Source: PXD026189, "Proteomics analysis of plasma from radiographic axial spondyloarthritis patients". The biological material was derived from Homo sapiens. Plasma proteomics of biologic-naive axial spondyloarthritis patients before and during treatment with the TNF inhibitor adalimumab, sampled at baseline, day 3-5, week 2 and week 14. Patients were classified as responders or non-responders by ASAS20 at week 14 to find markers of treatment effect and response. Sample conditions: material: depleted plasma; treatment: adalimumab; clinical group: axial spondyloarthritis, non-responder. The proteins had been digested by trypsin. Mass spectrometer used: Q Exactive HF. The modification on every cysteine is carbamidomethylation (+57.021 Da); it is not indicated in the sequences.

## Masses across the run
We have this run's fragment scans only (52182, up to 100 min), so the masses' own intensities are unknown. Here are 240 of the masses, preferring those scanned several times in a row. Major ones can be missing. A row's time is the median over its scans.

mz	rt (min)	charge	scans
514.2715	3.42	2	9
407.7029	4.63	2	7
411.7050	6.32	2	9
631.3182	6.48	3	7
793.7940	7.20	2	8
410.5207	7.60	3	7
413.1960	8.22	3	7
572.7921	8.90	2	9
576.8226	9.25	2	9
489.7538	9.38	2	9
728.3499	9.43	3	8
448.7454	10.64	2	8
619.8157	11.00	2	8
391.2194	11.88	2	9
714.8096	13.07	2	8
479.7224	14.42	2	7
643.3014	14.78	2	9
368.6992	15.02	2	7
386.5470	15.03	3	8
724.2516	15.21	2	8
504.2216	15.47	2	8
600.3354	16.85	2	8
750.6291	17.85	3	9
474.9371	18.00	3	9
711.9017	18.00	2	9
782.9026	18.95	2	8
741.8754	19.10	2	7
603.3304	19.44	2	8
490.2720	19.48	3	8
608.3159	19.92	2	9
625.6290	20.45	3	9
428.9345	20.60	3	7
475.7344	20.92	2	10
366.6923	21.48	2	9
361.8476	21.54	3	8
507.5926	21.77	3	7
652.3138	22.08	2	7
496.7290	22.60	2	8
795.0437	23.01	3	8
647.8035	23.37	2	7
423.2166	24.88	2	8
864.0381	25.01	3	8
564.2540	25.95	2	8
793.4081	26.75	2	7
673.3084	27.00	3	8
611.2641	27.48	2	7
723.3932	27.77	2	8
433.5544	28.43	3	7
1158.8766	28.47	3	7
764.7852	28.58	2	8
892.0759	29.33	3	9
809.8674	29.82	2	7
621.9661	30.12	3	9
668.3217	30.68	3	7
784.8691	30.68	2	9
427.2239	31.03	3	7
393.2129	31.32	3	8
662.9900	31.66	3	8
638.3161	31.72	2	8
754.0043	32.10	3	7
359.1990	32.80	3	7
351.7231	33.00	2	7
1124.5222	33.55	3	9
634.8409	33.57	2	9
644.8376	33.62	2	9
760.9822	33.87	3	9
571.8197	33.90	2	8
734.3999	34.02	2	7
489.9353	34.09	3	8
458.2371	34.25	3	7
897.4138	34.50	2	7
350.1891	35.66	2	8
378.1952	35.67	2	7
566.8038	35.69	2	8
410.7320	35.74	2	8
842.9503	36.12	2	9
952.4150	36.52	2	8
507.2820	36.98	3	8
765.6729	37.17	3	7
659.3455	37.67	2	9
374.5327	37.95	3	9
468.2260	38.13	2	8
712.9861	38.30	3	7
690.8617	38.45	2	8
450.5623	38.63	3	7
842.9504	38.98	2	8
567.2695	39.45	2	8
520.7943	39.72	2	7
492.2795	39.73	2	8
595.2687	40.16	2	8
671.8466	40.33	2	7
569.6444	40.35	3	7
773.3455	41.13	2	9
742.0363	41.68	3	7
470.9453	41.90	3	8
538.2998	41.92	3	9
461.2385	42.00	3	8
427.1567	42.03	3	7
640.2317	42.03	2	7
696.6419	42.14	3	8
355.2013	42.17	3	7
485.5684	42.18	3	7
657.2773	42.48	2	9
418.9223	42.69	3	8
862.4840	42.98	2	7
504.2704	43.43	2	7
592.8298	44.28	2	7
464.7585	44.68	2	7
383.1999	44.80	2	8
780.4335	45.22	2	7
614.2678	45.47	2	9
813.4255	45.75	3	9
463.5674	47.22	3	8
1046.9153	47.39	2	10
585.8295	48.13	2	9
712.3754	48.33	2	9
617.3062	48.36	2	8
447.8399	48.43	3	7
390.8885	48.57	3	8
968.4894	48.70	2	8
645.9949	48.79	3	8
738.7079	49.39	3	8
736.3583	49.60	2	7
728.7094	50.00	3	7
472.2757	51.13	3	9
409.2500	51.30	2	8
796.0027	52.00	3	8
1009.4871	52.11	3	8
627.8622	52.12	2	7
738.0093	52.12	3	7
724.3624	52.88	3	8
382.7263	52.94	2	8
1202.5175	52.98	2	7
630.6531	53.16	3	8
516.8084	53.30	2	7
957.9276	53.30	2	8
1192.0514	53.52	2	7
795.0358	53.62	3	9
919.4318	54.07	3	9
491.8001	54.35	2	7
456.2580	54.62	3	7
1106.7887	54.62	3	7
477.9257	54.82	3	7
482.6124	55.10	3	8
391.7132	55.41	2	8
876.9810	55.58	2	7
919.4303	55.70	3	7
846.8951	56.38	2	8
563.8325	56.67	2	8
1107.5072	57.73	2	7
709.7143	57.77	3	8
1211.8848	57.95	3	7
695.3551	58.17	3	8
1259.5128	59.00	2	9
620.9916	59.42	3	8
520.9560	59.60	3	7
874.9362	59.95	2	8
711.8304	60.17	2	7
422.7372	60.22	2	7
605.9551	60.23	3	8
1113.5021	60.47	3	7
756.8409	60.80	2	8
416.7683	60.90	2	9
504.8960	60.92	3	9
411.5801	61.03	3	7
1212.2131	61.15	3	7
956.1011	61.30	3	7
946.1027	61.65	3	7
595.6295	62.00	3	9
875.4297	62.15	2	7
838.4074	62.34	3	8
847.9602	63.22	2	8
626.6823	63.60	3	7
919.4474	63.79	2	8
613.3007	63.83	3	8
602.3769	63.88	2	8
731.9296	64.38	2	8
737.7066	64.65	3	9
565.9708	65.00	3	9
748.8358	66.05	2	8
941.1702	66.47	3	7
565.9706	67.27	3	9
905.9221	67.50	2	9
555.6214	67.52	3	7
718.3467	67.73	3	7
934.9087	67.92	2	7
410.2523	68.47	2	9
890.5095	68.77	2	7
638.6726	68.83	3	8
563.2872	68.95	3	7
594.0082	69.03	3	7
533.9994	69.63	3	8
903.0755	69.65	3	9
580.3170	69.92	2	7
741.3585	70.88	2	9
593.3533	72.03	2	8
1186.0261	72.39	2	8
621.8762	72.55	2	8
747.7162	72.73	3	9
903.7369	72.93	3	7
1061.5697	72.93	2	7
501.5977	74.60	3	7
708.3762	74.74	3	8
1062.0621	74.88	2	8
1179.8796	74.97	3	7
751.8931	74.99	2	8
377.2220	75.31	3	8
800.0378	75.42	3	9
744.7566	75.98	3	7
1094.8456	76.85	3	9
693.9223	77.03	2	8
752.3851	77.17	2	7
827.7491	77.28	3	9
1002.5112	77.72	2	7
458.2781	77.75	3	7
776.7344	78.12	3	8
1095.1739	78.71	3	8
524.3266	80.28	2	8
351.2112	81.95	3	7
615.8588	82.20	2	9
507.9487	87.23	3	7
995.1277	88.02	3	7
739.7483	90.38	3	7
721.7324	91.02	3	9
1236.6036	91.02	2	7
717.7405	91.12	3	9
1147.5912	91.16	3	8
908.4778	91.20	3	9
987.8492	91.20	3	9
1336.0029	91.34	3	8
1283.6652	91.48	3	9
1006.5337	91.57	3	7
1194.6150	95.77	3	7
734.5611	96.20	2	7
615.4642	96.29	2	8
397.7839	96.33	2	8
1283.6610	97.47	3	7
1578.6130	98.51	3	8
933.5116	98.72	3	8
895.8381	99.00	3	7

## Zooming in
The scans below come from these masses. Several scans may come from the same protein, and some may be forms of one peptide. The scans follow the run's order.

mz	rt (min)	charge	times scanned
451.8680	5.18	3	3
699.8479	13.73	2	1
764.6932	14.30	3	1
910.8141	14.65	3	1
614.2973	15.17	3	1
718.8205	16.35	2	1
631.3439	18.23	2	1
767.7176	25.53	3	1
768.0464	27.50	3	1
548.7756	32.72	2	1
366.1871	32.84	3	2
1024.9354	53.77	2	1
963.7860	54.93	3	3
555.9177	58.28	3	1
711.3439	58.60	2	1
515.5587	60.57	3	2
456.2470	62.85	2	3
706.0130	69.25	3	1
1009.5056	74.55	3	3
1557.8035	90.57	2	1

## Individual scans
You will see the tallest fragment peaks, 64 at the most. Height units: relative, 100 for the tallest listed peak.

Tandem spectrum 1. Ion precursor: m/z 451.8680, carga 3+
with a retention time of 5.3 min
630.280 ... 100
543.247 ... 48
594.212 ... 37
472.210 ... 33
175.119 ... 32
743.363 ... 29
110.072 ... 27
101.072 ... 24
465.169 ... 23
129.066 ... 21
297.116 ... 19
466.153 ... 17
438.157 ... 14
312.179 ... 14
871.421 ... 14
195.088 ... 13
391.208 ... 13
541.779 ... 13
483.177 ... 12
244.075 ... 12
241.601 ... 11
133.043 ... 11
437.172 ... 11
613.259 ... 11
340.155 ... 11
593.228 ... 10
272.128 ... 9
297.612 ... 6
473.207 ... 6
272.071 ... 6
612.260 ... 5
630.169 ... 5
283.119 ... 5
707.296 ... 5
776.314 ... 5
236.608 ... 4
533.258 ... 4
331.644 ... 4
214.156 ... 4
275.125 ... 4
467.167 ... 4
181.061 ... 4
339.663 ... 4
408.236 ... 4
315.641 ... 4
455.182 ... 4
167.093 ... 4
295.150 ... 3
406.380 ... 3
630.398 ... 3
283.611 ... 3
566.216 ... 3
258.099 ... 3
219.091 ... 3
Likeliest peptide: QCGHQISACHR - 99%
Fragment ions: 175.119: y1+, 312.179: y2+, 472.210: y3+, 236.608: y3++, 543.247: y4+, 272.128: y4++, 630.280: y5+, 315.641: y5++, 743.363: y6+, 871.421: y7+, 533.258: y9++, 483.177: b4+, 295.150: y2-NH3+, 455.182: y3-NH3+, 272.071: b2-NH3+, 465.169: b4-H2O+, 466.153: b4-NH3+, 593.228: b5-H2O+, 594.212: b5-NH3+, 297.116: b5-H2O++, 297.612: b5-NH3++, 707.296: b6-NH3+, 101.072: a1+, 167.093: internal GH-CO, 195.088: internal GH, 110.072: immonium H, 133.043: immonium C(cam)

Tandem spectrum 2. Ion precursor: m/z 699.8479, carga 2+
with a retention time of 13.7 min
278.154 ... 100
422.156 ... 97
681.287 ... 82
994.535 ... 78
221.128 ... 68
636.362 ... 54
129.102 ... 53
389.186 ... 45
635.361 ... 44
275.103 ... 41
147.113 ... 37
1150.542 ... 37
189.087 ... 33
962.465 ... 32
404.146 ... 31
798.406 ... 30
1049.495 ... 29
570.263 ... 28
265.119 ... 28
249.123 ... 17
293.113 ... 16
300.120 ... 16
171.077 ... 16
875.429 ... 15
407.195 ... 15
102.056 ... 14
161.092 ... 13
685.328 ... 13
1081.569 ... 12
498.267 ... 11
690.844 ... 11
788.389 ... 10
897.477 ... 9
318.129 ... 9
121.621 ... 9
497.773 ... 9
Likeliest peptide: TSESPVIDHQGTK - 99%
Fragment ions: 147.113: y1+, 685.328: y6+, 798.406: y7+, 897.477: y8+, 994.535: y9+, 497.773: y9++, 1081.569: y10+, 189.087: b2+, 318.129: b3+, 129.102: y1-H2O+, 171.077: b2-H2O+, 300.120: b3-H2O+, 161.092: a2+, 690.844: precursor-H2O++, 102.056: immonium E

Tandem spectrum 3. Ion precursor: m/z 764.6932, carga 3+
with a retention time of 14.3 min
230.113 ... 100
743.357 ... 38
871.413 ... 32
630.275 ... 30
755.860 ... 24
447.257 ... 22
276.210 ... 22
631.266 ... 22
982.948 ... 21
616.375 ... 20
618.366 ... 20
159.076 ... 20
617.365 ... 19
Compared with scan 1, the neutral mass is about 938.48 Da heavier. Shared peaks include that scan's y5+, y6+ and y7+.
Likeliest peptide: TGAVSGHSLKQ(deam)CGHQISACHR - 55%; alternatively TGAVSGHSLKQCGHQISACHR picked at isotope +1 - 15%; alternatively TGAVSGHSLKQCGHQ(deam)ISACHR - 15%
The extra dalton could be deamidation or an isotope peak.
Fragment ions for the first candidate: 630.275: y5+, 743.357: y6+, 871.413: y7+, 159.076: b2+, 230.113: b3+

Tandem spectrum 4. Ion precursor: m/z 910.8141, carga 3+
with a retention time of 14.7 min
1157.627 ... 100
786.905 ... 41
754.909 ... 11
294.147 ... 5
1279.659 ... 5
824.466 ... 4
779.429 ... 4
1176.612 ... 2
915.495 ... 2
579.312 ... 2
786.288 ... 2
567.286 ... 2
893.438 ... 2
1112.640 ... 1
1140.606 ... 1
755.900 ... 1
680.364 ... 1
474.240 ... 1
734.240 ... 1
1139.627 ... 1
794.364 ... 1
Likeliest peptide: unidentified

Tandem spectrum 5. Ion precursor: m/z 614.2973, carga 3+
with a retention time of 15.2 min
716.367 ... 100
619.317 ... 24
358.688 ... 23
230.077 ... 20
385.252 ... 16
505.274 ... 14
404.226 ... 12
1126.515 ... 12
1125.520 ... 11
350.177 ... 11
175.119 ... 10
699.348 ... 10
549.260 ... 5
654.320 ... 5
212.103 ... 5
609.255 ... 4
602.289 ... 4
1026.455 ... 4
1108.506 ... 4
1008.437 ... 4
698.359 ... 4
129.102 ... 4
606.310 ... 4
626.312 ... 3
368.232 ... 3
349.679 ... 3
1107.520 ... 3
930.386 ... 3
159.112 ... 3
Likeliest peptide: DNLQ(deam)HKDSSVPNTGTAR - 85%
Fragment ions: 175.119: y1+, 404.226: y4+, 505.274: y5+, 619.317: y6+, 716.367: y7+, 358.688: y7++, 230.077: b2+, 1026.455: b9+, 1125.520: b10+, 602.289: y6-NH3+, 698.359: y7-H2O+, 699.348: y7-NH3+, 349.679: y7-H2O++, 350.177: y7-NH3++, 1008.437: b9-H2O+, 212.103: internal PN, 1126.515: b10+ isotope

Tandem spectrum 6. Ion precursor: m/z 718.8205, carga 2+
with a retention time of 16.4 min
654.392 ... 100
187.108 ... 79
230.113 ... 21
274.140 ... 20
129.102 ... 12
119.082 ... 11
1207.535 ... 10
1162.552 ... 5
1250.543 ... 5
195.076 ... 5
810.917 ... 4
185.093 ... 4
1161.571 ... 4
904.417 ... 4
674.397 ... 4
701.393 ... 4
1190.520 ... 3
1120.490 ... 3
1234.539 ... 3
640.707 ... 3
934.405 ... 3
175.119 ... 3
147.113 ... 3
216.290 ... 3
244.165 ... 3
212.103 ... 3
Likeliest peptide: TQSSDGKAQMQ(deam)SPA - 40%; alternatively TQSSDGKAQ(deam)MQSPA - 35%
The peaks do not settle the modification site.
Fragment ions for the first candidate: 187.108: y2+, 274.140: y3+, 1120.490: y11+, 1207.535: y12+, 230.113: b2+, 1250.543: b12+, 212.103: b2-H2O+, 185.093: internal SP

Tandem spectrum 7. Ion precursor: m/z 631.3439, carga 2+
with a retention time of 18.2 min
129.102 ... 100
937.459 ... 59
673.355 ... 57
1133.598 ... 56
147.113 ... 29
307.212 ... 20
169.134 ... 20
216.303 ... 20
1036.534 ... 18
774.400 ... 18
Likeliest peptide: KPVYTPDQSVK - 99%
Fragment ions: 147.113: y1+, 673.355: y6+, 774.400: y7+, 937.459: y8+, 1036.534: y9+, 1133.598: y10+, 129.102: y1-H2O+, 307.212: b3-H2O+

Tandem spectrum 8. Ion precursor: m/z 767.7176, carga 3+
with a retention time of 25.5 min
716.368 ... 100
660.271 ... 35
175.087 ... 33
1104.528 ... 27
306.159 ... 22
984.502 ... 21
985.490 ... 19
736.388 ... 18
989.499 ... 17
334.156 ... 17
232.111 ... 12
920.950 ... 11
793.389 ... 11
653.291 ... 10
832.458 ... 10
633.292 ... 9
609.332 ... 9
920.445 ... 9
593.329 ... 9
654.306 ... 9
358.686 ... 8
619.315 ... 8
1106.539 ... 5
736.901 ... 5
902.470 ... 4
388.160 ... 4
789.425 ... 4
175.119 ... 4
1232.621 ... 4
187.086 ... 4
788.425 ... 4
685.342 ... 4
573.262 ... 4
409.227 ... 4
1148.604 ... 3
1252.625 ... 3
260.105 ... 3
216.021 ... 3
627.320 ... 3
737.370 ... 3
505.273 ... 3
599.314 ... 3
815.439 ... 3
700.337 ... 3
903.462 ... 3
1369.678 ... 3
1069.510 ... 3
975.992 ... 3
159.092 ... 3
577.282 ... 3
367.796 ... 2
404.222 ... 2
Against scan 5, this peptide measures about 460.26 Da heavier. Recurring here: scan 5's y1+, y4+, y5+, y6+, y7+ and y7++.
Likeliest peptide: FWKDNLQHKDSSVPNTGTAR - 99%
Fragment ions: 175.119: y1+, 404.222: y4+, 505.273: y5+, 619.315: y6+, 716.368: y7+, 358.686: y7++, 815.439: y8+, 902.470: y9+, 989.499: y10+, 1104.528: y11+, 1232.621: y12+, 1369.678: y13+, 685.342: y13++, 920.445: y17++, 984.502: y18++, 334.156: b2+, 577.282: b4+, 1069.510: b8+, 599.314: b9++, 700.337: b11++, 793.389: b13++, 975.992: y18-NH3++, 306.159: a2+, 159.092: immonium W, 920.950: y17++ isotope

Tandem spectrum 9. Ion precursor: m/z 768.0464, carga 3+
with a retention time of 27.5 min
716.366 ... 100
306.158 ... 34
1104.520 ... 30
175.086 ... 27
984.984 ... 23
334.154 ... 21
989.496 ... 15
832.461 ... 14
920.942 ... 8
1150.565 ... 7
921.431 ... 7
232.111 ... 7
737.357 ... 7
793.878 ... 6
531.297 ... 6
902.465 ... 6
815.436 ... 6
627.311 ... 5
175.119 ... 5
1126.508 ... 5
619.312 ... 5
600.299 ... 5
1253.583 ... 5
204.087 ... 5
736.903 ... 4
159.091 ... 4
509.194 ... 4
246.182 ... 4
Relative to scan 8, the neutral mass is about 0.99 Da heavier. Shared peaks include scan 8's b2+, y1+, y6+, y7+, y8+, y9+, y10+ and y11+. Shifted by that mass, divided by the ion's charge: scan 8's b13++ to 793.878, y17++ to 920.942, y18++ to 984.984.
Likeliest peptide: FWKDNLQ(deam)HKDSSVPNTGTAR - 50%; alternatively FWKDN(deam)LQHKDSSVPNTGTAR - 35%
The peaks do not settle the modification site.
Fragment ions for the first candidate: 175.119: y1+, 619.312: y6+, 716.366: y7+, 815.436: y8+, 902.465: y9+, 989.496: y10+, 1104.520: y11+, 920.942: y17++, 984.984: y18++, 334.154: b2+, 793.878: b13++, 306.158: a2+, 159.091: immonium W

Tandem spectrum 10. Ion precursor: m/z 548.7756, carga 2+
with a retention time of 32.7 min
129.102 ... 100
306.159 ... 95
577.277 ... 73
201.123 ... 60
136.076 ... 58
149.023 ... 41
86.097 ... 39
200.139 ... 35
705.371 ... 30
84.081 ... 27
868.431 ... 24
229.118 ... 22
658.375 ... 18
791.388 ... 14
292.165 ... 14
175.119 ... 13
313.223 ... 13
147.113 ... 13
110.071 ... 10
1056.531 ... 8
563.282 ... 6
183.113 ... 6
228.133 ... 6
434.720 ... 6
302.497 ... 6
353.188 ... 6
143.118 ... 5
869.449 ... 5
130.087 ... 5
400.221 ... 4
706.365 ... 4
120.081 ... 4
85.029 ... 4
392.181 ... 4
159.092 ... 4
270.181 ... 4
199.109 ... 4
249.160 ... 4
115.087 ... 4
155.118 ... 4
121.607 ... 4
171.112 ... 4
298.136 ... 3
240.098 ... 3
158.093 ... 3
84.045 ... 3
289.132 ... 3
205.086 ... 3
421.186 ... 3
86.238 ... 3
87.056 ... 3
Likeliest peptide: DIYKGVDMR - 99%
Fragment ions: 175.119: y1+, 306.159: y2+, 421.186: y3+, 577.277: y5+, 705.371: y6+, 353.188: y6++, 868.431: y7+, 434.720: y7++, 229.118: b2+, 392.181: b3+, 791.388: b7+, 158.093: y1-NH3+, 289.132: y2-NH3+, 201.123: a2+, 292.165: internal YK, 400.221: internal KGVD, 84.081: immonium K-NH3, 86.097: immonium L/I, 136.076: immonium Y

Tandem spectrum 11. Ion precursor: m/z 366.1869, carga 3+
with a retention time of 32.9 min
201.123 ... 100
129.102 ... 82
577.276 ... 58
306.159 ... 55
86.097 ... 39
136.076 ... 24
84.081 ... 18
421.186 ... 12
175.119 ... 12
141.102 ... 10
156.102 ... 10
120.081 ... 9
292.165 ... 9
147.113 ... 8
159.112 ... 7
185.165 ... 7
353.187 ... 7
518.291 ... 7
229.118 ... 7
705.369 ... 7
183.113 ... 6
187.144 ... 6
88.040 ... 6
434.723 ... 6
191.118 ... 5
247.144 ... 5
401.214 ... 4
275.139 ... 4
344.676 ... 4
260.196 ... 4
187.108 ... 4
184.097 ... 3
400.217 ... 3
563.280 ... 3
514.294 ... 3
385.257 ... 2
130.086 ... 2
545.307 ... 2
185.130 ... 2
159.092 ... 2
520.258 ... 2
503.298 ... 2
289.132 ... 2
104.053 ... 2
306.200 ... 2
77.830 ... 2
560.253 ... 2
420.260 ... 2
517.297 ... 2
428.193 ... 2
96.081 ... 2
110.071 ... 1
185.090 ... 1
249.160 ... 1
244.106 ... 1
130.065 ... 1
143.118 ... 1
Same neutral mass as scan 10, in a different charge state and at about the same time. The peaks in common include that scan's b2+, y1+, y2+, y3+, y5+, y6+, y6++ and y7++.
Likeliest peptide: DIYKGVDMR - 99%
Fragment ions: 175.119: y1+, 306.159: y2+, 421.186: y3+, 520.258: y4+, 577.276: y5+, 705.369: y6+, 353.187: y6++, 434.723: y7++, 229.118: b2+, 289.132: y2-NH3+, 560.253: y5-NH3+, 344.676: y6-NH3++, 88.040: a1+, 201.123: a2+, 292.165: internal YK, 400.217: internal KGVD, 84.081: immonium K-NH3, 86.097: immonium L/I, 104.053: immonium M, 136.076: immonium Y

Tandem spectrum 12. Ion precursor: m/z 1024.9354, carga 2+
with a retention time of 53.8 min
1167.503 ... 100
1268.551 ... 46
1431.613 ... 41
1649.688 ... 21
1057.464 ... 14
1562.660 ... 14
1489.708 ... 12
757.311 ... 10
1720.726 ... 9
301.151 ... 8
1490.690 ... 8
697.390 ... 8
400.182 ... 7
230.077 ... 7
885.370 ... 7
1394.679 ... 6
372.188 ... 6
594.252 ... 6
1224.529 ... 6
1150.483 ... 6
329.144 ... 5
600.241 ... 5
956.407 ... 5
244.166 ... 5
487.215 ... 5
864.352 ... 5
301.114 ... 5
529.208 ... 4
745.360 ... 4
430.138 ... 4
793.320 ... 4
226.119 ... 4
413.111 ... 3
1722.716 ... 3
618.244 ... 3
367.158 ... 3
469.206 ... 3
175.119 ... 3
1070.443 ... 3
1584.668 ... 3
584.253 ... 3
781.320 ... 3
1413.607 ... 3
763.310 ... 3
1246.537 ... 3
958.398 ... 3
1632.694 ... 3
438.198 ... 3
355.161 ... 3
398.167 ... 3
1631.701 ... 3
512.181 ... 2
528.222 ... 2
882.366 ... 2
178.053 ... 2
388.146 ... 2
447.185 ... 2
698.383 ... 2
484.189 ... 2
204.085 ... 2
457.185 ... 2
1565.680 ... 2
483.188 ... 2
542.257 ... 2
Likeliest peptide: GGDVASMYTPNAQYCQMR - 99%
Fragment ions: 175.119: y1+, 594.252: y4+, 757.311: y5+, 885.370: y6+, 956.407: y7+, 1070.443: y8+, 1167.503: y9+, 584.253: y9++, 1268.551: y10+, 1431.613: y11+, 1562.660: y12+, 1649.688: y13+, 1720.726: y14+, 230.077: b3+, 329.144: b4+, 400.182: b5+, 487.215: b6+, 781.320: b8+, 882.366: b9+, 1150.483: y9-NH3+, 1413.607: y11-H2O+, 469.206: b6-H2O+, 600.241: b7-H2O+, 763.310: b8-H2O+, 864.352: b9-H2O+, 301.151: a4+, 372.188: a5+, 483.188: internal SMYT

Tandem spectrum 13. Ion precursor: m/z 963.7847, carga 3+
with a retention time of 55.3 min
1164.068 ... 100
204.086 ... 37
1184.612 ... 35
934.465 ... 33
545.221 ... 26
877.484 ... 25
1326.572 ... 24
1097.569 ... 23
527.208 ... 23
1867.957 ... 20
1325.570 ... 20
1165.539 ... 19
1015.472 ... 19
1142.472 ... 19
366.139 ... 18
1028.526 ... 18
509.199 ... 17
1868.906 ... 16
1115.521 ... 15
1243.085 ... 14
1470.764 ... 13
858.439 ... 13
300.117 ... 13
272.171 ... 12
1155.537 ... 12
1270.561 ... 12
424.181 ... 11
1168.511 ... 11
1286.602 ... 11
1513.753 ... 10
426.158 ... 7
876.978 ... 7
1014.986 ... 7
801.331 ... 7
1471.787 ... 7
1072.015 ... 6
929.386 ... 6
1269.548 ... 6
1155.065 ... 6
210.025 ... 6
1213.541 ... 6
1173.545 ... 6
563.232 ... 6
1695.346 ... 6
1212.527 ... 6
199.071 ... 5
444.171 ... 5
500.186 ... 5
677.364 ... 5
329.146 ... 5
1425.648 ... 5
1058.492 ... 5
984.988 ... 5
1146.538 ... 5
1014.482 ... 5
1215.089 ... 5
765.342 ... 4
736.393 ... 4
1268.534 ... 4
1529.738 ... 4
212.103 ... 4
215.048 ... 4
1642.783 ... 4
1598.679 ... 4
Likeliest peptide: TSESGTPSSSTPQEN(deam)TISGYSLLTCKR - 95%
Fragment ions: 677.364: y5+, 877.484: y7+, 1097.569: y9+, 1184.612: y10+, 1513.753: y13+, 1642.783: y14+, 1867.957: y16+, 934.465: y16++, 984.988: y17++, 1072.015: y19++, 1115.521: y20++, 1164.068: y21++, 1243.085: y23++, 1286.602: y24++, 563.232: b6+, 1155.065: y21-H2O++, 1155.537: y21-NH3++, 300.117: b3-H2O+, 444.171: b5-H2O+, 545.221: b6-H2O+

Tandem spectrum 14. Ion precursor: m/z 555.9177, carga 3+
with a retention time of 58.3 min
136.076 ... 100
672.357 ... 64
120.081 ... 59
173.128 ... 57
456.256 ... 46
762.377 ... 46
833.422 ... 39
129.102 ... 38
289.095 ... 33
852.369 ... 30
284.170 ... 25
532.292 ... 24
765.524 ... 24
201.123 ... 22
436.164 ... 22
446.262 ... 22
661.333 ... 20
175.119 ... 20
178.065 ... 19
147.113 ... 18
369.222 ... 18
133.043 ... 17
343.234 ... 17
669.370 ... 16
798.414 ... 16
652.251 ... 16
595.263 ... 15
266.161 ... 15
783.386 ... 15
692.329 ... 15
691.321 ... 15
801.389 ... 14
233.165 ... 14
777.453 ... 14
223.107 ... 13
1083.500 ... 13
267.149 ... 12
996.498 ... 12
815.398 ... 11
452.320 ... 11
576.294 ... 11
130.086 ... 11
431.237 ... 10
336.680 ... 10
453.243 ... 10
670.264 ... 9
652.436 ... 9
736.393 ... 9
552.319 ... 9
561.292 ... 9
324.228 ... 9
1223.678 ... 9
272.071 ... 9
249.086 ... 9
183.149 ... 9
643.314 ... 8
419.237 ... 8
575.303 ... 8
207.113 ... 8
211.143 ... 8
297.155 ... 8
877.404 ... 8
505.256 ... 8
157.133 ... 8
Likeliest peptide: CQFFSYATQ(deam)TFHK - 99%
Fragment ions: 147.113: y1+, 284.170: y2+, 431.237: y3+, 532.292: y4+, 661.333: y5+, 762.377: y6+, 833.422: y7+, 996.498: y8+, 1083.500: y9+, 289.095: b2+, 436.164: b3+, 670.264: b5+, 129.102: y1-H2O+, 130.086: y1-NH3+, 266.161: y2-H2O+, 267.149: y2-NH3+, 643.314: y5-H2O+, 815.398: y7-H2O+, 272.071: b2-NH3+, 652.251: b5-H2O+, 133.043: a1+, 120.081: immonium F, 136.076: immonium Y

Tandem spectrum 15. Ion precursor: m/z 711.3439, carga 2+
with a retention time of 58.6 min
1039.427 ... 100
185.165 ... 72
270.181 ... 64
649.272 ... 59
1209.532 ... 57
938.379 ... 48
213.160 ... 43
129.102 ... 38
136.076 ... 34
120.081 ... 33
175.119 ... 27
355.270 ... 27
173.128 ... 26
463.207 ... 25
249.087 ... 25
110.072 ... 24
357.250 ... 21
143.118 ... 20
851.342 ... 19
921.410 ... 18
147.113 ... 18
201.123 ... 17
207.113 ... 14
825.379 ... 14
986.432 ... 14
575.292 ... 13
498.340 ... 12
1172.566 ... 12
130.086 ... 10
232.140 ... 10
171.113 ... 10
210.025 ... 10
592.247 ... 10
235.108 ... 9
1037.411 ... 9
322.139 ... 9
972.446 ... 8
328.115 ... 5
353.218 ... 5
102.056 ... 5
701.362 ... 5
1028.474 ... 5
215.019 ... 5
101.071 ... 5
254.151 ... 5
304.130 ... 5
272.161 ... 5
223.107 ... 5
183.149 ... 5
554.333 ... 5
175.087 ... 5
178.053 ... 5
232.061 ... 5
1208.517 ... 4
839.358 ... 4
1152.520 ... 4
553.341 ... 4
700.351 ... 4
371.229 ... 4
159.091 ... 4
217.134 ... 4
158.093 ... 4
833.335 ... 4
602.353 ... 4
Likeliest peptide: LVGITSW(ox)GEGCAR - 90%
Fragment ions: 175.119: y1+, 463.207: y4+, 592.247: y5+, 649.272: y6+, 851.342: y7+, 938.379: y8+, 1039.427: y9+, 1152.520: y10+, 1209.532: y11+, 213.160: b2+, 270.181: b3+, 158.093: y1-NH3+, 833.335: y7-H2O+, 553.341: b6-H2O+, 185.165: a2+, 143.118: internal GI-CO, 171.113: internal GI, 254.151: internal GIT-H2O, 272.161: internal GIT, 371.229: internal VGIT, 102.056: immonium E, 159.091: immonium W

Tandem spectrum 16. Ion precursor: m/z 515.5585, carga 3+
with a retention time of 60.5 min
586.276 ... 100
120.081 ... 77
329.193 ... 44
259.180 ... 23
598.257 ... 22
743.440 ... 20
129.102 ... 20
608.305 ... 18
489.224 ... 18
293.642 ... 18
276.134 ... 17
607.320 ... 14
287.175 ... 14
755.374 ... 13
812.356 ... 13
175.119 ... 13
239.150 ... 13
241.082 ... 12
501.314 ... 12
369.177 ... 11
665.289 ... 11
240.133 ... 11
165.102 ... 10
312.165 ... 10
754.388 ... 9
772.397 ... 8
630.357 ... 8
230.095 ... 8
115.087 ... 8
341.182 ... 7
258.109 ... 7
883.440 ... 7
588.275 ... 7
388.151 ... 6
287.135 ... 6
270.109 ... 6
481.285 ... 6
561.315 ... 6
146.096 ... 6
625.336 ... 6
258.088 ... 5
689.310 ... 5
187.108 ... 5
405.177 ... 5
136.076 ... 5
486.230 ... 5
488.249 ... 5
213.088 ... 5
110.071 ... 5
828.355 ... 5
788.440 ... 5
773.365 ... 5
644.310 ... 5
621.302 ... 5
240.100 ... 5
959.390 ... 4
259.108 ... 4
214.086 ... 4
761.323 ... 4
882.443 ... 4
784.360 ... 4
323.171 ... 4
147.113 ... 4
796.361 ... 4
Likeliest peptide: no confident match

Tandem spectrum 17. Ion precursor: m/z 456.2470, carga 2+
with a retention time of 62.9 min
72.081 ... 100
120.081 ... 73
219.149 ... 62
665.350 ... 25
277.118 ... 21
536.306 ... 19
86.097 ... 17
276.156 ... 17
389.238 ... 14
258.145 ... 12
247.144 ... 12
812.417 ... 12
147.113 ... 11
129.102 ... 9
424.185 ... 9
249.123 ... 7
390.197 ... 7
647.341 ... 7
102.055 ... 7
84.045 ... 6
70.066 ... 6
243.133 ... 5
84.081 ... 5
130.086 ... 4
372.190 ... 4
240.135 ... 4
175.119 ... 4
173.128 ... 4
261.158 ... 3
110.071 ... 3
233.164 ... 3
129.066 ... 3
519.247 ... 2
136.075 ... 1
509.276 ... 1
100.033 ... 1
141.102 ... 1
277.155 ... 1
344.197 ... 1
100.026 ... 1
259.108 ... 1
Likeliest peptide: VFQ(deam)FLEK - 99%
Fragment ions: 147.113: y1+, 276.156: y2+, 389.238: y3+, 536.306: y4+, 665.350: y5+, 812.417: y6+, 247.144: b2+, 129.102: y1-H2O+, 130.086: y1-NH3+, 258.145: y2-H2O+, 647.341: y5-H2O+, 219.149: a2+, 233.164: internal FL-CO, 243.133: internal LE, 249.123: internal FQ(deam)-CO, 261.158: internal FL, 277.118: internal FQ(deam), 424.185: internal FQ(deam)F, 519.247: internal Q(deam)FLE, 72.081: immonium V, 84.045: immonium E-H2O, 84.081: immonium K-NH3, 86.097: immonium L/I, 102.055: immonium E, 120.081: immonium F

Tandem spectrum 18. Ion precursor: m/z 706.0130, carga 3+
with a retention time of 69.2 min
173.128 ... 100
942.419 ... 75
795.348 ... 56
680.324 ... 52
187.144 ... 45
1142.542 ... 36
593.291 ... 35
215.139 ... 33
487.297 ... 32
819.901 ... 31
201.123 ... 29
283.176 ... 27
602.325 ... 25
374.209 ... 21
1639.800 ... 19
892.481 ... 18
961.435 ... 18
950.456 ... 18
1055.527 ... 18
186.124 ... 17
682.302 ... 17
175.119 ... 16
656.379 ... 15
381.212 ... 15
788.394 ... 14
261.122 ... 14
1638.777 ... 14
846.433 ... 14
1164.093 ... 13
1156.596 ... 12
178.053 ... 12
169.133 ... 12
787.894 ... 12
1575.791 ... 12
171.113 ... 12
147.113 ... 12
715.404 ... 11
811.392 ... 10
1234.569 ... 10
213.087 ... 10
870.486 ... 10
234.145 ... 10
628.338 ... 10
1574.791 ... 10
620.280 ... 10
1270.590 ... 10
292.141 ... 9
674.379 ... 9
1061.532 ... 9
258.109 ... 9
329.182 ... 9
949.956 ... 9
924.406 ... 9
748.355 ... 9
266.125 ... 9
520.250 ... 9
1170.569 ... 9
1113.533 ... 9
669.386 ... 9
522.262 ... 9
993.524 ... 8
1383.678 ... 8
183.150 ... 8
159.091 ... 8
Likeliest peptide: SLQEM(ox)KLQSLFDSPDFSK - 99%
Fragment ions: 147.113: y1+, 234.145: y2+, 381.212: y3+, 593.291: y5+, 680.324: y6+, 795.348: y7+, 942.419: y8+, 1142.542: y10+, 1270.590: y11+, 1383.678: y12+, 201.123: b2+, 329.182: b3+, 846.433: b7+, 1061.532: b9+, 924.406: y8-H2O+, 522.262: b9-H2O++, 1156.596: b10-H2O+, 173.128: a2+, 213.087: internal PD, 258.109: internal QE

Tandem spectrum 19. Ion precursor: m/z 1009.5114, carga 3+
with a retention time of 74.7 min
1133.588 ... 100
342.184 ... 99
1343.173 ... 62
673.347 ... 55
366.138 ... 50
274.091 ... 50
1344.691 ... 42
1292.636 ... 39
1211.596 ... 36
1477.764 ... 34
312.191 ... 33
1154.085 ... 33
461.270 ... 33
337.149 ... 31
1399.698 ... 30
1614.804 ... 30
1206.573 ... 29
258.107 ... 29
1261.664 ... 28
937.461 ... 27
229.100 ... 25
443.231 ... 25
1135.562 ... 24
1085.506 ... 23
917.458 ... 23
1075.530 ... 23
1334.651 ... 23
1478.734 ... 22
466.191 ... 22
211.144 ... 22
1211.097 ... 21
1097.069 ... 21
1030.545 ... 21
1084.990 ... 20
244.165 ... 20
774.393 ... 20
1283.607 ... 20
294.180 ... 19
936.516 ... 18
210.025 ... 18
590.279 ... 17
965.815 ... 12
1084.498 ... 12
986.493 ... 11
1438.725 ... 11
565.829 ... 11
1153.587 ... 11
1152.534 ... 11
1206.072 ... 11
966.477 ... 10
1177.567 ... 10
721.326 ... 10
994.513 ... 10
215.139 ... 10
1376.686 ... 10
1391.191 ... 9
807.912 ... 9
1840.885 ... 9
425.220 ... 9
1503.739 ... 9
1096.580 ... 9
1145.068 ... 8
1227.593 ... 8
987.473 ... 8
Against scan 7, this peptide measures about 1764.84 Da heavier. Recurring here: scan 7's y6+, y7+, y8+ and y10+.
Likeliest peptide: MPITYDNGFLFIHTDKPVYTPDQSVK - 90%
Fragment ions: 461.270: y4+, 673.347: y6+, 774.393: y7+, 937.461: y8+, 1133.588: y10+, 1261.664: y11+, 1376.686: y12+, 1477.764: y13+, 1614.804: y14+, 807.912: y14++, 994.513: y17++, 1096.580: y19++, 1153.587: y20++, 1211.097: y21++, 1292.636: y22++, 1343.173: y23++, 1399.698: y24++, 965.815: y25+++, 229.100: b2+, 342.184: b3+, 443.231: b4+, 721.326: b6+, 1152.534: b10+, 1177.567: b20++, 1283.607: b22++, 1391.191: b24++, 1145.068: y20-NH3++, 1334.651: y23-NH3++, 425.220: b4-H2O+, 987.473: b17-NH3++, 211.144: internal PI, 215.139: internal IT, 294.180: internal PIT-H2O, 312.191: internal PIT, 590.279: internal PITYD, 1211.596: y21++ isotope

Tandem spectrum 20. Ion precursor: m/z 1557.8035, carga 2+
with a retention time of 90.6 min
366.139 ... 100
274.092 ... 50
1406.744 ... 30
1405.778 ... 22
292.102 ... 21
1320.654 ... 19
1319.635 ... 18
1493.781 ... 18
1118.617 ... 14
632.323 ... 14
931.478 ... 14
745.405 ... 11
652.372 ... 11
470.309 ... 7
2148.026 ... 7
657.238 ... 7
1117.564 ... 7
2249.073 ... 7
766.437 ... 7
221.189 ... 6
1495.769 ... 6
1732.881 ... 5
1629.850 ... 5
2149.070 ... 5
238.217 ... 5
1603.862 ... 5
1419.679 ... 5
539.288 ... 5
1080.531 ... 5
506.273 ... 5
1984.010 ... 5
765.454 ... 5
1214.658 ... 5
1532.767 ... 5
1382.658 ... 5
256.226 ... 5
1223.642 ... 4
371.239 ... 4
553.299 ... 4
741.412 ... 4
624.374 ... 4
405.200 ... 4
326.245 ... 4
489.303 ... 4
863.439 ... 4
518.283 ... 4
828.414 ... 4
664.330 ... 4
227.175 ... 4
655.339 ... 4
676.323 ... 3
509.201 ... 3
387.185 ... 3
Likeliest peptide: LLVYYIVTGEQ(deam)TAELVSDSVWLNIEEK picked at isotope +2 - 90%
Fragment ions: 405.200: y3+, 518.283: y4+, 632.323: y5+, 745.405: y6+, 931.478: y7+, 1319.635: y11+, 2148.026: y19+, 2249.073: y20+, 227.175: b2+, 326.245: b3+, 489.303: b4+, 652.372: b5+, 765.454: b6+, 387.185: y3-H2O+, 624.374: a5+, 539.288: internal LVYY

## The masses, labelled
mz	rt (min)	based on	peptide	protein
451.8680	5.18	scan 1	QCGHQISACHR	KLKB1
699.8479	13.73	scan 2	TSESPVIDHQGTK	C5
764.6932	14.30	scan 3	TGAVSGHSLKQ(deam)CGHQISACHR (uncertain)	KLKB1
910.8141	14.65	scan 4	no label	-
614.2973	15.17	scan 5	DNLQ(deam)HKDSSVPNTGTAR	C5
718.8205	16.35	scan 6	TQSSDGKAQMQ(deam)SPA (only a guess)	KLKB1, if the peptide is right
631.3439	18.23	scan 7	KPVYTPDQSVK	C5
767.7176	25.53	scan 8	FWKDNLQHKDSSVPNTGTAR	C5
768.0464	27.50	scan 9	FWKDNLQ(deam)HKDSSVPNTGTAR (site uncertain)	C5
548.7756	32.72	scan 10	DIYKGVDMR	KLKB1
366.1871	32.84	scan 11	DIYKGVDMR	KLKB1
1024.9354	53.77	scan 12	GGDVASMYTPNAQYCQMR	KLKB1
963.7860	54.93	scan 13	TSESGTPSSSTPQEN(deam)TISGYSLLTCKR	KLKB1
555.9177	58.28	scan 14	CQFFSYATQ(deam)TFHK	KLKB1
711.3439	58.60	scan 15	LVGITSW(ox)GEGCAR	KLKB1
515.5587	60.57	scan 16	no label	-
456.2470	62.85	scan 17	VFQ(deam)FLEK	C5 (or a close relative)
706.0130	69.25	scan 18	SLQEM(ox)KLQSLFDSPDFSK	SERPINF1
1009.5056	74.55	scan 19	MPITYDNGFLFIHTDKPVYTPDQSVK	C5
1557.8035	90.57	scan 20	LLVYYIVTGEQ(deam)TAELVSDSVWLNIEEK picked at isotope +2	C5

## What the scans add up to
- Scans 1, 3, 10, 11, 12, 13, 14 and 15: 7 peptides of Plasma kallikrein (KLKB1, P03952). These scans cover residues 33-50, 93-122, 147-159, 260-286 and 592-604 of its 638 residues. Scan 6 may belong here too.
- Scans 2, 5, 7, 8, 9, 17, 19 and 20: 7 peptides of Complement C5 (C5, P01031). These scans cover residues 117-142, 540-566, 623-629, 867-879 and 1227-1246 of its 1676 residues. 1 of the peptides could also come from a close relative.